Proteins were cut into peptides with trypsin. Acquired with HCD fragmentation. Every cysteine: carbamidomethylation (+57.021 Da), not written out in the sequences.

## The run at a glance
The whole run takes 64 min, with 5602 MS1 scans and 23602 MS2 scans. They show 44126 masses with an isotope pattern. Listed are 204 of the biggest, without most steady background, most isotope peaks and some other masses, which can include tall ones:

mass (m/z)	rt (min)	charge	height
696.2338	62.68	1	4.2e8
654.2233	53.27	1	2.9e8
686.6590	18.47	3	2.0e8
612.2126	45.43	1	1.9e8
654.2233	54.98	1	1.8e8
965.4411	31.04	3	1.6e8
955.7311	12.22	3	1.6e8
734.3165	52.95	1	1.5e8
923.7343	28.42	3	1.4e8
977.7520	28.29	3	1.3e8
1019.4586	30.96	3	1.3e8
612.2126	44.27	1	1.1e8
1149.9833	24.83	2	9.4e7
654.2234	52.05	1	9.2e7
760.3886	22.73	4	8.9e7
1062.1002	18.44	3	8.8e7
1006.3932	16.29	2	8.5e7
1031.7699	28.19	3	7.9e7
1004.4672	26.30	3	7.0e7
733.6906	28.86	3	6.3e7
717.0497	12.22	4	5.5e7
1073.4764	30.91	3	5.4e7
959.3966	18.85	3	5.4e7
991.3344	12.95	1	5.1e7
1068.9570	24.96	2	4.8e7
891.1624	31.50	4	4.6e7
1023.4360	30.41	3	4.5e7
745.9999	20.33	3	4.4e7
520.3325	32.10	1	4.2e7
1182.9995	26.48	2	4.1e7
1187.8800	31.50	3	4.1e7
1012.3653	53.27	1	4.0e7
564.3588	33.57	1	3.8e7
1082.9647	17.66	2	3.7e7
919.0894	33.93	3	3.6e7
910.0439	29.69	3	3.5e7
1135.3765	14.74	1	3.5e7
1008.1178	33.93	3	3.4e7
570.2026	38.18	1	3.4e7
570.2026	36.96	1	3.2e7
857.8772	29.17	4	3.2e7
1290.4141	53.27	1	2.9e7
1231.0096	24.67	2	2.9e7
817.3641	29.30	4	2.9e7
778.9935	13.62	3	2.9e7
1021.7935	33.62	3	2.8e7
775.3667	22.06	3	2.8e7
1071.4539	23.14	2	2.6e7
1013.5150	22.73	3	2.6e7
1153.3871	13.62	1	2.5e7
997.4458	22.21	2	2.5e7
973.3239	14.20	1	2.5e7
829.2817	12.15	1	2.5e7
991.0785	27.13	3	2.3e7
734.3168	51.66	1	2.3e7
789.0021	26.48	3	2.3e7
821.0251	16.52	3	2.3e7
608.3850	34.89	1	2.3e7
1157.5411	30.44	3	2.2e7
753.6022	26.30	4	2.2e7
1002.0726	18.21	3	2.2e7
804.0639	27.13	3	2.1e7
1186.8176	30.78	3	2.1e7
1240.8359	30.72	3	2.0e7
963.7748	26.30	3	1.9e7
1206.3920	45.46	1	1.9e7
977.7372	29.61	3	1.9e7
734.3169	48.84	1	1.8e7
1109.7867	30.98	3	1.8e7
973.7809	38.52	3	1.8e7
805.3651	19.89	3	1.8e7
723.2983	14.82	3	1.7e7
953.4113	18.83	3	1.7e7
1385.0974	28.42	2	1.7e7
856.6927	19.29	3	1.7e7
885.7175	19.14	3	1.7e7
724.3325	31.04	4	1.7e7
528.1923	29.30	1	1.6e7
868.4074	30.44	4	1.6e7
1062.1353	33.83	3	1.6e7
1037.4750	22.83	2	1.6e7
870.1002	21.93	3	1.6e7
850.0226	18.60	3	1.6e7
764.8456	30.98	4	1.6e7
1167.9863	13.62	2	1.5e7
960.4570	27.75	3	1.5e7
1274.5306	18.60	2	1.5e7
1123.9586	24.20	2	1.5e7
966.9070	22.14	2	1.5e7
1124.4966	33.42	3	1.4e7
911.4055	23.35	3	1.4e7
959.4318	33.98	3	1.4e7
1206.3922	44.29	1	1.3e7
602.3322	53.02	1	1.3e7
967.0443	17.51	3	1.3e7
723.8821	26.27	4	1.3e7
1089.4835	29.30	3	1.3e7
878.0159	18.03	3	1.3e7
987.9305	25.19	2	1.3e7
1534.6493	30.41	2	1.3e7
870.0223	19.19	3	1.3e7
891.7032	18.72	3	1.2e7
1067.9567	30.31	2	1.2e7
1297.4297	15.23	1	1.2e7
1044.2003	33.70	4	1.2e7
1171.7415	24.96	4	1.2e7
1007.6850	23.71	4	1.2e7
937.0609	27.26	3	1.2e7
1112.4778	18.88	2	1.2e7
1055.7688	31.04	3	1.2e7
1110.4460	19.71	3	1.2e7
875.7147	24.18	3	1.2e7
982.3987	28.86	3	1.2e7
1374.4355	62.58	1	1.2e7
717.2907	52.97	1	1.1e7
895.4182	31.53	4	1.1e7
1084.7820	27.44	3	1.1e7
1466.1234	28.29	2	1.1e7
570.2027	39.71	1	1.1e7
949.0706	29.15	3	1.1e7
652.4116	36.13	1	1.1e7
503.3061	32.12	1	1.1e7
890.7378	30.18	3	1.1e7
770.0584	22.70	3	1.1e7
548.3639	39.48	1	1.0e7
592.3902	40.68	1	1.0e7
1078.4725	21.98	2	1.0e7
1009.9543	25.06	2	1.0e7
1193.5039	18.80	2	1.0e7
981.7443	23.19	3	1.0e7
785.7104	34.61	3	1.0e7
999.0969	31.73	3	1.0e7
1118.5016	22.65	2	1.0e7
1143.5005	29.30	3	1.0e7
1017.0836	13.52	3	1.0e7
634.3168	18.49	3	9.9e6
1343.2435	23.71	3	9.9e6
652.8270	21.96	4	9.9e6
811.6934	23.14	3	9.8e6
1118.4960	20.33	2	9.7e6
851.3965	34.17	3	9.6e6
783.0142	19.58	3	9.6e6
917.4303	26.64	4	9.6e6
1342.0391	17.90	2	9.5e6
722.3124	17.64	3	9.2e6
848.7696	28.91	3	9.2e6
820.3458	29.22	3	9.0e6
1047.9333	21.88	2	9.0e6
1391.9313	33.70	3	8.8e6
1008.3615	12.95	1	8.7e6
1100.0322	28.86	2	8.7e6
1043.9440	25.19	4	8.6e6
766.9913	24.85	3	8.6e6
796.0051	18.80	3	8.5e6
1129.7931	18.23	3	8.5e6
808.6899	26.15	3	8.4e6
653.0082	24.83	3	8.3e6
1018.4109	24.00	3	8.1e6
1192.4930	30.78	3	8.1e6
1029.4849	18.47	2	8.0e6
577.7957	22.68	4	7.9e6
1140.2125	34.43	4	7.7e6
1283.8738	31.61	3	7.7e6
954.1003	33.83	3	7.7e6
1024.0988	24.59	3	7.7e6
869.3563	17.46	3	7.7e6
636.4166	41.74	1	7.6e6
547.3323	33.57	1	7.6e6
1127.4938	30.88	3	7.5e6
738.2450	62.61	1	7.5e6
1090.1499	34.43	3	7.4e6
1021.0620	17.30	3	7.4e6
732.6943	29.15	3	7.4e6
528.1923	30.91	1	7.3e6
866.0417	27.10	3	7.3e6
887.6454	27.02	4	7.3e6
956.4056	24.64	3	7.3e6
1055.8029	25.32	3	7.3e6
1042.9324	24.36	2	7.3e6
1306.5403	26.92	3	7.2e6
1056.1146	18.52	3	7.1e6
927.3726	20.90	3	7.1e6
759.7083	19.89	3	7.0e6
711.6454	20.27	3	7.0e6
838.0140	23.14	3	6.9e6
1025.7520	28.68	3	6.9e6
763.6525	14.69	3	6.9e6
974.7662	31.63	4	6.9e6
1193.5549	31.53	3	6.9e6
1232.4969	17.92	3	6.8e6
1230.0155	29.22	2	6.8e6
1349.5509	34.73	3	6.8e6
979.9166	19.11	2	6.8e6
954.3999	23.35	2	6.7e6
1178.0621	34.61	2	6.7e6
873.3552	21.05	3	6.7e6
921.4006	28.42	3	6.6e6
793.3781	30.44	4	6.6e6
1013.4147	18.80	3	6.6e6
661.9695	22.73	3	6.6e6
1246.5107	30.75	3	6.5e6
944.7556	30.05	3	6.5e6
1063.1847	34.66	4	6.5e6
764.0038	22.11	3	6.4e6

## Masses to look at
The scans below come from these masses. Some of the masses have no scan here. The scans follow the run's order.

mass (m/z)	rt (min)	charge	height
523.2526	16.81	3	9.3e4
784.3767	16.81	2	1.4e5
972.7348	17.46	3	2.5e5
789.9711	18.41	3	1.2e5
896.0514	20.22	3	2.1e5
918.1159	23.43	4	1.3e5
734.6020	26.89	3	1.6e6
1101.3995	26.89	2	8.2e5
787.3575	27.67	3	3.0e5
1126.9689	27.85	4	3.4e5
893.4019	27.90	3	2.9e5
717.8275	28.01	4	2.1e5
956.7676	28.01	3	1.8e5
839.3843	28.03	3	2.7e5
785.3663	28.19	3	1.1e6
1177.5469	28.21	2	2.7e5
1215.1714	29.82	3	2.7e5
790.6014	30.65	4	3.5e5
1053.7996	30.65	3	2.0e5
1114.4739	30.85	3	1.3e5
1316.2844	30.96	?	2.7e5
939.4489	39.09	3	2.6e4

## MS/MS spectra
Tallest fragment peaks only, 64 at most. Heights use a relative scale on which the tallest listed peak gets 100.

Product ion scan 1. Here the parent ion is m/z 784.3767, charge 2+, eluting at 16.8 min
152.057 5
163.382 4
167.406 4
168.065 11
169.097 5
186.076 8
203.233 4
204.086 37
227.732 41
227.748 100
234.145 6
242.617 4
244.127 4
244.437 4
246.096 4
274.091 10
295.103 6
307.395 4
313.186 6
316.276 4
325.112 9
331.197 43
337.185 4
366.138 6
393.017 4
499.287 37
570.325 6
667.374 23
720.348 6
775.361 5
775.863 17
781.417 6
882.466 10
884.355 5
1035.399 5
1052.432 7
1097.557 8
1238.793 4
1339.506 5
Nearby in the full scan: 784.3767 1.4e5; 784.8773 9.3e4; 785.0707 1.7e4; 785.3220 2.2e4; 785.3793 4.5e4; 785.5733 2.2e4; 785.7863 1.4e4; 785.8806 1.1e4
Interpretation: GANNNNTTNPAPAPSK
Match probability: 99%
Competing matches: none found
Peak annotations:
234.15 → y2
313.19 → y3-H2O
331.20 → y3
337.19 → internal PAPA
499.29 → y5
570.33 → y6
667.37 → y7
720.35 → y14^2
775.36 → precursor-H2O^2
775.86 → precursor-NH3^2
781.42 → y8
882.47 → y9
884.36 → b9-NH3
1052.43 → b11-NH3
1097.56 → y11

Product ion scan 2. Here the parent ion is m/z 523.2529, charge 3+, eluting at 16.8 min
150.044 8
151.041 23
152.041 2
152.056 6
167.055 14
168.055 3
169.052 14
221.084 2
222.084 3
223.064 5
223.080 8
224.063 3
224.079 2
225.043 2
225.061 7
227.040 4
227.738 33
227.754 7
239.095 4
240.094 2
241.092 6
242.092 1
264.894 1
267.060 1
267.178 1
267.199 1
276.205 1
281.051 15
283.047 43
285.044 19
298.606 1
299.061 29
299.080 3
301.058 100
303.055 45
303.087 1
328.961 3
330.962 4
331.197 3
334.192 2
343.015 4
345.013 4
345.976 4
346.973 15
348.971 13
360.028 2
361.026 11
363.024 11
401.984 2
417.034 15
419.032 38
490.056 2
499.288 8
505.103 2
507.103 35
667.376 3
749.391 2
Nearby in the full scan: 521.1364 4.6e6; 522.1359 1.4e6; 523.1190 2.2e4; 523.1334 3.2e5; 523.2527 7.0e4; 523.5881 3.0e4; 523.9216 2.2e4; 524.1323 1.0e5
Same neutral mass as scan 1, in a different charge state and at about the same time. The peaks in common include scan 1's y3, y5 and y7.
Interpretation: GANNNNTTNPAPAPSK
Match probability: 60%
Competing matches: none found
Peak annotations:
331.20 → y3
334.19 → y7^2
499.29 → y5
667.38 → y7

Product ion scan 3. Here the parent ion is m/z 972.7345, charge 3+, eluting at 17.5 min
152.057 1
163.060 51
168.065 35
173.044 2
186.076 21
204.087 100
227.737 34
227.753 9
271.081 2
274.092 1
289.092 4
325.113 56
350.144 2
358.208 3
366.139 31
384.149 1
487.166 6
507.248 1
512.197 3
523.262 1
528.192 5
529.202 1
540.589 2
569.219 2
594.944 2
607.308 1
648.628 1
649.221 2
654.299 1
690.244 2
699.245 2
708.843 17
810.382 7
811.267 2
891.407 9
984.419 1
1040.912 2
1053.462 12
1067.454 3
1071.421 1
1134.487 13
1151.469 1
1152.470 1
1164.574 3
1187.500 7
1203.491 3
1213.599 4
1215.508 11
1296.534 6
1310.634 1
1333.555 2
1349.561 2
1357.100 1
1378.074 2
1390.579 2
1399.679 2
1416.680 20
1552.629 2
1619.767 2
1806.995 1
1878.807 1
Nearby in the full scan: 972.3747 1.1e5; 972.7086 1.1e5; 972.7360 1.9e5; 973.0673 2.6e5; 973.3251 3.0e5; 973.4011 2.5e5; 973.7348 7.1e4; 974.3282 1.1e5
Interpretation: SIAHNMTTPNK with an N-glycan of about 1703 Da, composition not settled
Match probability: 90%
Competing matches: none found
Peak annotations:
168.07 → oxonium HexNAc-2H2O
186.08 → oxonium HexNAc-H2O
204.09 → oxonium HexNAc
358.21 → y3
366.14 → oxonium HexHexNAc
507.25 → y9^2
523.26 → b5
528.19 → oxonium Hex2HexNAc
540.59 → Y2^3
607.31 → Y0^2
648.63 → Y4^3
654.30 → b6
708.84 → Y1^2
810.38 → Y2^2
891.41 → Y3^2
1053.46 → Y5^2
1213.60 → Y0
1416.68 → Y1
1619.77 → Y2

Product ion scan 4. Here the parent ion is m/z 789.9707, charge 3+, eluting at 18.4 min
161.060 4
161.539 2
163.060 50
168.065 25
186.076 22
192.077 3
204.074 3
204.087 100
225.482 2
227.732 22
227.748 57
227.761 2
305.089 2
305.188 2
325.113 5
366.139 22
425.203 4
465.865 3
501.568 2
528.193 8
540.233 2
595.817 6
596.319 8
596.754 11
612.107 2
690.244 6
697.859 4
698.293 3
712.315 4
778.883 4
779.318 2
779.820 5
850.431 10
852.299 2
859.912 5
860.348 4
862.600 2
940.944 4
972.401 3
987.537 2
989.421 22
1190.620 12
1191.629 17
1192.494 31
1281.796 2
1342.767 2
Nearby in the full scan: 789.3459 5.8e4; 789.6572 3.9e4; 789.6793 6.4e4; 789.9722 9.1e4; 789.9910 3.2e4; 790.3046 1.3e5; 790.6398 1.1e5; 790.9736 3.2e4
Interpretation: N(HexNAc2Hex6)YTADYDK
Match probability: 90%
Competing matches: none found
Peak annotations:
168.07 → oxonium HexNAc-2H2O
186.08 → oxonium HexNAc-H2O
204.09 → oxonium HexNAc
366.14 → oxonium HexHexNAc
425.20 → y3
465.87 → Y2^3
528.19 → oxonium Hex2HexNAc
540.23 → y4
596.75 → Y1^2
698.29 → Y2^2
712.32 → y6
779.32 → Y3^2
860.35 → Y4^2
989.42 → Y0
1192.49 → Y1

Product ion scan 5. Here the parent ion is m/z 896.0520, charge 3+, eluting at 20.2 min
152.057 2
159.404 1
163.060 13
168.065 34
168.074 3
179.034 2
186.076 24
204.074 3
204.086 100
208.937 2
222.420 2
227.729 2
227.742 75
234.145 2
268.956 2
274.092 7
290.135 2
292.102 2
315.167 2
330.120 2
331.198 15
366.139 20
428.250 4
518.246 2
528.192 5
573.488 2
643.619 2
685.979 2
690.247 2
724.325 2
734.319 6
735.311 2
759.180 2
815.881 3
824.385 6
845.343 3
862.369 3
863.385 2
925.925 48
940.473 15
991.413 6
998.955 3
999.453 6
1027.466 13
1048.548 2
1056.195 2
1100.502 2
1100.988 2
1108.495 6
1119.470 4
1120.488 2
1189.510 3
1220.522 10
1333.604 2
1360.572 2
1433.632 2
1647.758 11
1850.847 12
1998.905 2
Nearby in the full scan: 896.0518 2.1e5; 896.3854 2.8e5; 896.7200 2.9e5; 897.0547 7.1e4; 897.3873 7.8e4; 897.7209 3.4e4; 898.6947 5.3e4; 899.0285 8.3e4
Interpretation: VTNLTQEQCQDPSK with an N-glycan of about 1038 Da, composition not settled
Match probability: 90%
Competing matches: none found
Peak annotations:
168.07 → oxonium HexNAc-2H2O
186.08 → oxonium HexNAc-H2O
204.09 → oxonium HexNAc
234.15 → y2
315.17 → b3
331.20 → y3
366.14 → oxonium HexHexNAc
428.25 → b4
528.19 → oxonium Hex2HexNAc
724.33 → y12^2
734.32 → y6
824.39 → Y0^2
845.34 → y7-NH3
862.37 → y7
925.93 → Y1^2
991.41 → y8
998.96 → Y1+Fuc^2
999.45 → Y1+Fuc^2 iso1
1027.47 → Y2^2
1100.50 → Y2+Fuc^2
1108.50 → Y3^2
1119.47 → y9
1189.51 → Y4^2
1220.52 → y10
1333.60 → y11
1647.76 → Y0
1850.85 → Y1

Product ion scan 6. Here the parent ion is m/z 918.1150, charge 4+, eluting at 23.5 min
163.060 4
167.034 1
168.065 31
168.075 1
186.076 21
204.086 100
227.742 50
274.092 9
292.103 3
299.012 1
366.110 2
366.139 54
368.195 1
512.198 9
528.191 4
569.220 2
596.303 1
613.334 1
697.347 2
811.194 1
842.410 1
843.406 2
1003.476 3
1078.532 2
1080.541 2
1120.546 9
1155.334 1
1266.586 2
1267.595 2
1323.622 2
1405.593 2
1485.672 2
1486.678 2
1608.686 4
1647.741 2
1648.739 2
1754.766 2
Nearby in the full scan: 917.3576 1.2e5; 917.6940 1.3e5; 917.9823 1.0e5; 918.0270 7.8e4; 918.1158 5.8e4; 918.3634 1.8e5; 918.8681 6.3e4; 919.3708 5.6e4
Interpretation: unidentified

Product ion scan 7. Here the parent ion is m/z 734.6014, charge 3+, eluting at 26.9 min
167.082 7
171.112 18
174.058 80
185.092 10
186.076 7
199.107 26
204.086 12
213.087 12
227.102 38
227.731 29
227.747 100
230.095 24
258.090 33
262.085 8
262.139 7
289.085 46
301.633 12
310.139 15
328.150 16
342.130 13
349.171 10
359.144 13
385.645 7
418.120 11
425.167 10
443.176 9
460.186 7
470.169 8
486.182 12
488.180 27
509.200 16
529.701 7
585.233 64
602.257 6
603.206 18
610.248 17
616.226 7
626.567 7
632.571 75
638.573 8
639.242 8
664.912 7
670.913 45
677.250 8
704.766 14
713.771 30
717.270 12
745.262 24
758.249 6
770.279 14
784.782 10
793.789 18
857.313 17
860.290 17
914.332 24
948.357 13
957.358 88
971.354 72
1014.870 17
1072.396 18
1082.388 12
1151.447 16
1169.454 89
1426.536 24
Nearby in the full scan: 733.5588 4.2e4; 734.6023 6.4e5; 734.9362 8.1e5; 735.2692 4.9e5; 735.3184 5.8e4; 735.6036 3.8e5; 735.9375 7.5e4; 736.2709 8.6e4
Interpretation: (ac)-MDPETCPCPTGGSCTCSDK
Match probability: 99%
Competing matches: none found
Peak annotations:
171.11 → internal PT-CO
174.06 → b1
185.09 → internal DP-CO
199.11 → internal PT
213.09 → internal DP
227.10 → internal PE
230.10 → internal CP-CO
258.09 → internal CP
262.09 → internal TC
262.14 → y2
289.09 → b2
310.14 → internal PET-H2O
328.15 → internal PET
342.13 → internal DPE
349.17 → y3
385.65 → y6^2
418.12 → internal CPC
443.18 → internal DPET
486.18 → y9^2
488.18 → internal PETC
509.20 → y4
585.23 → y11^2
610.25 → y5
616.23 → b5
638.57 → y17^3
704.77 → y13-H2O^2
713.77 → y13^2
745.26 → internal PETCPC
758.25 → b6-H2O
770.28 → y6
784.78 → y14-H2O^2
793.79 → y14^2
857.31 → y7
914.33 → y8
948.36 → y17-H2O^2
957.36 → y17^2
971.35 → y9
1014.87 → y18^2
1072.40 → y10
1151.45 → y11-H2O
1169.45 → y11
1426.54 → y13

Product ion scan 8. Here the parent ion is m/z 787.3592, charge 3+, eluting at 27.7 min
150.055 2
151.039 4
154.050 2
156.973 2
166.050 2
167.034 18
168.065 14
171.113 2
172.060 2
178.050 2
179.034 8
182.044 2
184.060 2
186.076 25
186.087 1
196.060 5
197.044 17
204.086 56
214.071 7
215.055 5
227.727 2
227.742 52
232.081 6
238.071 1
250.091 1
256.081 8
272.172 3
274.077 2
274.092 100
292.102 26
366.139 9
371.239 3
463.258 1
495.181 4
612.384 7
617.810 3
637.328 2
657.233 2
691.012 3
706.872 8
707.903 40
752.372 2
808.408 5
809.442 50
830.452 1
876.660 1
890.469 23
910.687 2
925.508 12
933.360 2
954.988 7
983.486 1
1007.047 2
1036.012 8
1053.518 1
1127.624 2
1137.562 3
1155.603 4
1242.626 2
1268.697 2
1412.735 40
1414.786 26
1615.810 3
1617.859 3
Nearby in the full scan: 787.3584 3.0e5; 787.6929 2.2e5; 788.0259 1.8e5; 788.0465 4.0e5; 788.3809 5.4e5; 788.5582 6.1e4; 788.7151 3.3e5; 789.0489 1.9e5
Interpretation: AVSTEPTDAAVVPR plus O-linked sugar of composition HexNAc1Hex1NeuAc2 (+947.323 Da), site not determined
Match probability: 90%
Competing matches: none found
Peak annotations:
168.07 → oxonium HexNAc-2H2O
171.11 → b2
186.08 → oxonium HexNAc-H2O
204.09 → oxonium HexNAc
272.17 → y2
274.09 → oxonium NeuAc-H2O
292.10 → oxonium NeuAc
366.14 → oxonium HexHexNAc
371.24 → y3
463.26 → y9^2
612.38 → y6
657.23 → oxonium HexHexNAcNeuAc
706.87 → Y0^2
808.41 → Y1^2
925.51 → y9
1155.60 → y11
1242.63 → y12
1412.74 → Y0
1615.81 → Y1

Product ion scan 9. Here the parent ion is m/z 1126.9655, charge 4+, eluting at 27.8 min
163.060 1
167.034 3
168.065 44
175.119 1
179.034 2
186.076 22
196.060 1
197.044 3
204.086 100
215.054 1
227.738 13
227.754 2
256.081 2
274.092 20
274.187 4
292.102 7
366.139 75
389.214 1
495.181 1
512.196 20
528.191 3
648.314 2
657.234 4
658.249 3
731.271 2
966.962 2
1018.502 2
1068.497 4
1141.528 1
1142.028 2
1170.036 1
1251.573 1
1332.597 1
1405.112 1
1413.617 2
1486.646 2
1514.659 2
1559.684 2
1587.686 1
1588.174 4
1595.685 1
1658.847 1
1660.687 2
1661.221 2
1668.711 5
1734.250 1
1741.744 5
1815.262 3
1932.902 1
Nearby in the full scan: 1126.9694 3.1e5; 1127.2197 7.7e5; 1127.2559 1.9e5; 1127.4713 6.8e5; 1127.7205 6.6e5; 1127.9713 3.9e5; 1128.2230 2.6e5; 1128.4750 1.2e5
Interpretation: SPQSNGTSGVEQICVDVR carrying about 2571 Da of N-glycan of unsettled composition, taking the precursor as the M+1 isotope peak
Match probability: 90%
Competing matches: none found
Peak annotations:
168.07 → oxonium HexNAc-2H2O
175.12 → y1
186.08 → oxonium HexNAc-H2O
204.09 → oxonium HexNAc
274.09 → oxonium NeuAc-H2O
274.19 → y2
292.10 → oxonium NeuAc
366.14 → oxonium HexHexNAc
389.21 → y3
512.20 → oxonium HexHexNAcFuc
528.19 → oxonium Hex2HexNAc
648.31 → y5
657.23 → oxonium HexHexNAcNeuAc
966.96 → Y0^2
1018.50 → y8
1068.50 → Y1^2
1141.53 → Y1+Fuc^2
1142.03 → Y1+Fuc^2 iso1
1170.04 → Y2^2
1932.90 → Y0

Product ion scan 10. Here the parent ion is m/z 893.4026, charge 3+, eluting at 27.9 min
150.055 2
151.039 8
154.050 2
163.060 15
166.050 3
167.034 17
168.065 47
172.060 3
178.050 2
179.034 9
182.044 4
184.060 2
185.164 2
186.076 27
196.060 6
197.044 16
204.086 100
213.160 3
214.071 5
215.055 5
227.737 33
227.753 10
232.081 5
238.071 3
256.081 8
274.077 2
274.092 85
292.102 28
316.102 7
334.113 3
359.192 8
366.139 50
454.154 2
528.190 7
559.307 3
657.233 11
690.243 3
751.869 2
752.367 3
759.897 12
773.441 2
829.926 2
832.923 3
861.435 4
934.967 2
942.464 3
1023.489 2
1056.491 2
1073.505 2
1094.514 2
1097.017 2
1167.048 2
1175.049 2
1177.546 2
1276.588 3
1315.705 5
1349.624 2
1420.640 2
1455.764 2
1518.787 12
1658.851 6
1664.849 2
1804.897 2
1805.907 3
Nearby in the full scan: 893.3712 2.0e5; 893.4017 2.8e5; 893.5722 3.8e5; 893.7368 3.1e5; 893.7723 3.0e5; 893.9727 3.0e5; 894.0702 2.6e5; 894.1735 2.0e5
Interpretation: VNETVTITVPDK carrying about 1362 Da of N-glycan of unsettled composition
Match probability: 90%
Competing matches: none found
Peak annotations:
168.07 → oxonium HexNAc-2H2O
186.08 → oxonium HexNAc-H2O
204.09 → oxonium HexNAc
359.19 → y3
366.14 → oxonium HexHexNAc
528.19 → oxonium Hex2HexNAc
559.31 → y5
759.90 → Y1^2
773.44 → y7
832.92 → Y1+Fuc^2
861.44 → Y2^2
942.46 → Y3^2
1023.49 → Y4^2
1315.71 → Y0
1518.79 → Y1
1664.85 → Y1+Fuc

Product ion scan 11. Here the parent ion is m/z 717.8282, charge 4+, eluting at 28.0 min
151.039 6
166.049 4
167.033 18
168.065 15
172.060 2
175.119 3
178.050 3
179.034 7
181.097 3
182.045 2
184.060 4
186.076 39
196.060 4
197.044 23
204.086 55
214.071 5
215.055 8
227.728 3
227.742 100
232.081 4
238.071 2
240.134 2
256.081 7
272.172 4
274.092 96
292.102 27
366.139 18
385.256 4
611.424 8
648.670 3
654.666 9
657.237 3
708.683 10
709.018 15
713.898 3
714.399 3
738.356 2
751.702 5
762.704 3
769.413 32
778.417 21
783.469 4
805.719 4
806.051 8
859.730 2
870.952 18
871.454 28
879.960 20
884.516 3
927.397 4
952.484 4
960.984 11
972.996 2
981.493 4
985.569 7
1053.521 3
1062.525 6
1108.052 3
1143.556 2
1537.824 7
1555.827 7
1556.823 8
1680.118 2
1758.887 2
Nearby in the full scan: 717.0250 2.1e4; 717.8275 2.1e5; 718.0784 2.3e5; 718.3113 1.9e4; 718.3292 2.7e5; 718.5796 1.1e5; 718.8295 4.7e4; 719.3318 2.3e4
Interpretation: EPSEKTTGDIILPR with O-linked sugar of composition HexNAc2Hex2NeuAc2 (+1312.455 Da) (unlocalised)
Match probability: 90%
Competing matches: none found
Peak annotations:
168.07 → oxonium HexNAc-2H2O
175.12 → y1
186.08 → oxonium HexNAc-H2O
204.09 → oxonium HexNAc
272.17 → y2
274.09 → oxonium NeuAc-H2O
292.10 → oxonium NeuAc
366.14 → oxonium HexHexNAc
385.26 → y3
611.42 → y5
657.24 → oxonium HexHexNAcNeuAc
713.90 → y13^2
714.40 → y13^2 iso1
778.42 → Y0^2
783.47 → y7
879.96 → Y1^2
884.52 → y8
927.40 → b9-H2O
985.57 → y9
1555.83 → Y0
1556.82 → Y0 iso1

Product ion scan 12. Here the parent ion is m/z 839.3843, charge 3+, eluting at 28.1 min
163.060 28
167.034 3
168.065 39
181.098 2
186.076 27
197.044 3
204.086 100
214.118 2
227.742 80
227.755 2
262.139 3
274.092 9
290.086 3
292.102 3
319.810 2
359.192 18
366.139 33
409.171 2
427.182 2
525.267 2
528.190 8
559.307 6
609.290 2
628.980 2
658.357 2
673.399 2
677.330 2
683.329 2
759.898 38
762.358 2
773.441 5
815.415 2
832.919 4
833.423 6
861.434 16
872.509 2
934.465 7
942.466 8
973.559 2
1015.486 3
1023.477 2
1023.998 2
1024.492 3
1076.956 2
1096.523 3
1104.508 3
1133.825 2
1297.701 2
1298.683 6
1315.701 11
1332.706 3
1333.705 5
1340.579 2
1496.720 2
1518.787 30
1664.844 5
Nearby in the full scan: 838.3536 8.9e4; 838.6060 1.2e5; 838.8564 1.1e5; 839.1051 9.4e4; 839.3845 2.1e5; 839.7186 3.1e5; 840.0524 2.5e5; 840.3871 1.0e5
Interpretation: VNETVTITVPDK carrying about 1200 Da of N-glycan of unsettled composition
Match probability: 90%
Competing matches: none found
Peak annotations:
168.07 → oxonium HexNAc-2H2O
186.08 → oxonium HexNAc-H2O
204.09 → oxonium HexNAc
214.12 → b2
262.14 → y2
359.19 → y3
366.14 → oxonium HexHexNAc
427.18 → b4-NH3
525.27 → b5-H2O
528.19 → oxonium Hex2HexNAc
559.31 → y5
658.36 → Y0^2
759.90 → Y1^2
773.44 → y7
832.92 → Y1+Fuc^2
833.42 → Y1+Fuc^2 iso1
861.43 → Y2^2
872.51 → y8
934.47 → Y2+Fuc^2
942.47 → Y3^2
973.56 → y9
1023.48 → Y4^2
1104.51 → Y5^2
1315.70 → Y0
1518.79 → Y1
1664.84 → Y1+Fuc

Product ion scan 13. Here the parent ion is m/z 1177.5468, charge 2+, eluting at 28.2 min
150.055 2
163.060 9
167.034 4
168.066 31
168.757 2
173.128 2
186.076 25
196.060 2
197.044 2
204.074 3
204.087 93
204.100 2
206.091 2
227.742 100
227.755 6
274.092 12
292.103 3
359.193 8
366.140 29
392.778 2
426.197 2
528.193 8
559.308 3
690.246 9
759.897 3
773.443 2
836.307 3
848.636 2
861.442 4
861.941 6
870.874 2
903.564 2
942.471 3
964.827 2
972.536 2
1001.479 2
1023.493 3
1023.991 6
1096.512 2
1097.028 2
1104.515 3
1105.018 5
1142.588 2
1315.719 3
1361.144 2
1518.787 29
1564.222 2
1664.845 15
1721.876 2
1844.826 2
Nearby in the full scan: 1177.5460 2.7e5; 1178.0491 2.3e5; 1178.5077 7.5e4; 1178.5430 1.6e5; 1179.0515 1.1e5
Interpretation: VNETVTITVPDK plus an N-glycan near 1038 Da; its composition is open
Match probability: 90%
Competing matches: none found
Peak annotations:
168.07 → oxonium HexNAc-2H2O
186.08 → oxonium HexNAc-H2O
204.09 → oxonium HexNAc
359.19 → y3
366.14 → oxonium HexHexNAc
426.20 → b4-H2O
528.19 → oxonium Hex2HexNAc
559.31 → y5
759.90 → Y1^2
773.44 → y7
861.44 → Y2^2
861.94 → Y2^2 iso1
942.47 → Y3^2
1023.49 → Y4^2
1023.99 → Y4^2 iso1
1104.52 → Y5^2
1105.02 → Y5^2 iso1
1315.72 → Y0
1518.79 → Y1
1664.85 → Y1+Fuc
1721.88 → Y2

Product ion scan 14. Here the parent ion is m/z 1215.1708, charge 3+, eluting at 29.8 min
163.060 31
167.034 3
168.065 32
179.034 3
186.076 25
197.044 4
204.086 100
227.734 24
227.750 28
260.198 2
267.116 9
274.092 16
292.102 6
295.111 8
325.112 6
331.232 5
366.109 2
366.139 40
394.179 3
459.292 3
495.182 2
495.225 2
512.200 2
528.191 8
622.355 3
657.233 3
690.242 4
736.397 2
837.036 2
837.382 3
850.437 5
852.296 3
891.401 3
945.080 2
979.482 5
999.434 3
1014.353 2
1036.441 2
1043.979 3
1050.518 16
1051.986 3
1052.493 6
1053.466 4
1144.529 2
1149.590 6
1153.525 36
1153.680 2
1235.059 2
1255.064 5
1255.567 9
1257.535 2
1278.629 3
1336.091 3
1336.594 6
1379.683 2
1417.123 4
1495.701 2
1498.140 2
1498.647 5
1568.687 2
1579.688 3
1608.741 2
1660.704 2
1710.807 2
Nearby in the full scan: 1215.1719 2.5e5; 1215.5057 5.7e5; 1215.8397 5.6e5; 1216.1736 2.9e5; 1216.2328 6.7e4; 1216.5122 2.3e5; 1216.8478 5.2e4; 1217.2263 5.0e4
Interpretation: MYVTNDTEVAENNYQALK with an N-glycan of about 1541 Da, composition not settled
Match probability: 90%
Competing matches: none found
Peak annotations:
168.07 → oxonium HexNAc-2H2O
186.08 → oxonium HexNAc-H2O
204.09 → oxonium HexNAc
260.20 → y2
267.12 → a2
295.11 → b2
331.23 → y3
366.14 → oxonium HexHexNAc
394.18 → b3
459.29 → y4
495.23 → b4
528.19 → oxonium Hex2HexNAc
622.36 → y5
736.40 → y6
850.44 → y7
945.08 → Y4^3
979.48 → y8
1050.52 → y9
1051.99 → Y0^2
1052.49 → Y0^2 iso1
1149.59 → y10
1153.53 → Y1^2
1255.06 → Y2^2
1255.57 → Y2^2 iso1
1278.63 → y11
1336.09 → Y3^2
1336.59 → Y3^2 iso1
1379.68 → y12
1417.12 → Y4^2
1498.14 → Y5^2
1498.65 → Y5^2 iso1
1608.74 → y14

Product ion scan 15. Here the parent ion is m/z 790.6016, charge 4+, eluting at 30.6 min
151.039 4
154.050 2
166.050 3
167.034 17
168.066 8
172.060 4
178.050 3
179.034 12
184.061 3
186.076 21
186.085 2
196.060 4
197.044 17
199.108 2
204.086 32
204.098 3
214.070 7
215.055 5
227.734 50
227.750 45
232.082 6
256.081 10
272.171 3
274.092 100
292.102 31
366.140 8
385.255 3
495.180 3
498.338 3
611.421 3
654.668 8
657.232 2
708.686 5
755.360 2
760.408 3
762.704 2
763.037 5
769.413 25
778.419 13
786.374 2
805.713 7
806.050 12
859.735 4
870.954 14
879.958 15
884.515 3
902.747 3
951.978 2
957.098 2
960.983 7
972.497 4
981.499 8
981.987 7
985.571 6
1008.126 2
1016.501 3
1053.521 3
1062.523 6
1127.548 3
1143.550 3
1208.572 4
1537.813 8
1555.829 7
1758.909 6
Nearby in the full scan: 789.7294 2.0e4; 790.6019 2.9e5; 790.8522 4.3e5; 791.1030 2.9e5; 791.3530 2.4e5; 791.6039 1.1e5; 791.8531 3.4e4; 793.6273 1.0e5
Interpretation: EPSEKTTGDIILPR + O-linked sugar of composition HexNAc2Hex2NeuAc3 (+1603.551 Da) (site open)
Match probability: 90%
Competing matches: none found
Peak annotations:
168.07 → oxonium HexNAc-2H2O
186.08 → oxonium HexNAc-H2O
199.11 → a2
204.09 → oxonium HexNAc
272.17 → y2
274.09 → oxonium NeuAc-H2O
292.10 → oxonium NeuAc
366.14 → oxonium HexHexNAc
385.26 → y3
498.34 → y4
611.42 → y5
657.23 → oxonium HexHexNAcNeuAc
755.36 → b7-H2O
778.42 → Y0^2
879.96 → Y1^2
884.52 → y8
985.57 → y9
1555.83 → Y0
1758.91 → Y1

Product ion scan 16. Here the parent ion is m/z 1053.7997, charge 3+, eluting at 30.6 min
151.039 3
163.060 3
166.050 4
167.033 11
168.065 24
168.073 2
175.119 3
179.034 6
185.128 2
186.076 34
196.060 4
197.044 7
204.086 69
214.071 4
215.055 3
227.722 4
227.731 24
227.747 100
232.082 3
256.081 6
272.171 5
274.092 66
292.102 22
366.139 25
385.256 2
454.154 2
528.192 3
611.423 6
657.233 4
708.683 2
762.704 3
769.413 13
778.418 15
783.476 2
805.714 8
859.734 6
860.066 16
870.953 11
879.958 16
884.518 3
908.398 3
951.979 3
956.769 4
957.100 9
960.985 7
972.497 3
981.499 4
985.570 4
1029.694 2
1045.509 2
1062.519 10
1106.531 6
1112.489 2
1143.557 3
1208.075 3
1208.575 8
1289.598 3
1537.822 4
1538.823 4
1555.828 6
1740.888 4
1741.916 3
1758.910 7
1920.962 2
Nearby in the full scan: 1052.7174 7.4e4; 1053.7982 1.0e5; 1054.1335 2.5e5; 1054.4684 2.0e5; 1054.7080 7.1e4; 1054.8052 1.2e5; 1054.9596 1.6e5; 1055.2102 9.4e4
Interpretation: EPSEKTTGDIILPR and O-linked sugar of composition HexNAc2Hex2NeuAc3 (+1603.551 Da), position not fixed by the fragments
Match probability: 90%
Competing matches: none found
Peak annotations:
168.07 → oxonium HexNAc-2H2O
175.12 → y1
186.08 → oxonium HexNAc-H2O
204.09 → oxonium HexNAc
272.17 → y2
274.09 → oxonium NeuAc-H2O
292.10 → oxonium NeuAc
366.14 → oxonium HexHexNAc
385.26 → y3
528.19 → oxonium Hex2HexNAc
611.42 → y5
657.23 → oxonium HexHexNAcNeuAc
778.42 → Y0^2
783.48 → y7
879.96 → Y1^2
884.52 → y8
985.57 → y9
1555.83 → Y0
1758.91 → Y1

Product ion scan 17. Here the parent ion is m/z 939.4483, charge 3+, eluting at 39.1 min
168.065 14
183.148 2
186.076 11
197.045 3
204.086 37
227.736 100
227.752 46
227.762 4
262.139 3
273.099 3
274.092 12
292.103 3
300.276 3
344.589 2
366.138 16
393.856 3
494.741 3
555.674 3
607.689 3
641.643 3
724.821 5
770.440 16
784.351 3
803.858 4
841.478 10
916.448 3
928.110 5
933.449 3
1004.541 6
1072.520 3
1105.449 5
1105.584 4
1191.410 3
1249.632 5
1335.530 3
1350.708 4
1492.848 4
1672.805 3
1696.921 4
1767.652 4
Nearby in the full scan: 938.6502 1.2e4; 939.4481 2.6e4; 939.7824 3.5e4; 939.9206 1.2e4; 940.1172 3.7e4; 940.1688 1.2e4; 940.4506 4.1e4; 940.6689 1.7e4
Interpretation: VEGDTCSLNEFTITGSTYAPIGEVQK
Match probability: 90%
Competing matches: none found
Peak annotations:
770.44 → y7
841.48 → y8
933.45 → precursor-H2O^3
1004.54 → y9
1105.45 → b10
1105.58 → y10
1249.63 → y12
1350.71 → y13

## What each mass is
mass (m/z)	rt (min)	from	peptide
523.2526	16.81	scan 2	GANNNNTTNPAPAPSK (uncertain)
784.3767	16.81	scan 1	GANNNNTTNPAPAPSK
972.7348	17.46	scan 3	SIAHNMTTPNK, glycosylated (about 1703 Da of glycan, composition uncertain)
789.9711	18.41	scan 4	N(HexNAc2Hex6)YTADYDK
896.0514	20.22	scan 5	VTNLTQEQCQDPSK carrying about 1038 Da of N-glycan of unsettled composition
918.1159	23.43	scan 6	unknown
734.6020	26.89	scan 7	(ac)-MDPETCPCPTGGSCTCSDK
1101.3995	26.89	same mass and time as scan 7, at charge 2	(ac)-MDPETCPCPTGGSCTCSDK
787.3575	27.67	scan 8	AVSTEPTDAAVVPR + O-linked sugar of composition HexNAc1Hex1NeuAc2 (+947.323 Da) (site open)
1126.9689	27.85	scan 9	SPQSNGTSGVEQICVDVR carrying about 2571 Da of N-glycan of unsettled composition, taking the precursor as the M+1 isotope peak
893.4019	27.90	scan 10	VNETVTITVPDK with an N-glycan of about 1362 Da, composition not settled
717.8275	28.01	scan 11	EPSEKTTGDIILPR, carrying O-linked sugar of composition HexNAc2Hex2NeuAc2 (+1312.455 Da) at an undetermined site
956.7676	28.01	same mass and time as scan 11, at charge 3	EPSEKTTGDIILPR and O-linked sugar of composition HexNAc2Hex2NeuAc2 (+1312.455 Da), position not fixed by the fragments
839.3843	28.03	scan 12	VNETVTITVPDK with an N-glycan of about 1200 Da, composition not settled
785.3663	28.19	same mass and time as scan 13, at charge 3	VNETVTITVPDK, glycosylated (about 1038 Da of glycan, composition uncertain)
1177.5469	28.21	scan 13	VNETVTITVPDK, glycosylated (about 1038 Da of glycan, composition uncertain)
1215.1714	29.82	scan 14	MYVTNDTEVAENNYQALK, glycosylated (about 1541 Da of glycan, composition uncertain)
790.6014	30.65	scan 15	EPSEKTTGDIILPR plus O-linked sugar of composition HexNAc2Hex2NeuAc3 (+1603.551 Da), site not determined
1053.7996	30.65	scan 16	EPSEKTTGDIILPR with O-linked sugar of composition HexNAc2Hex2NeuAc3 (+1603.551 Da); the site is not settled
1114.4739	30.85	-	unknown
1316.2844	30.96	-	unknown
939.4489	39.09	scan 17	VEGDTCSLNEFTITGSTYAPIGEVQK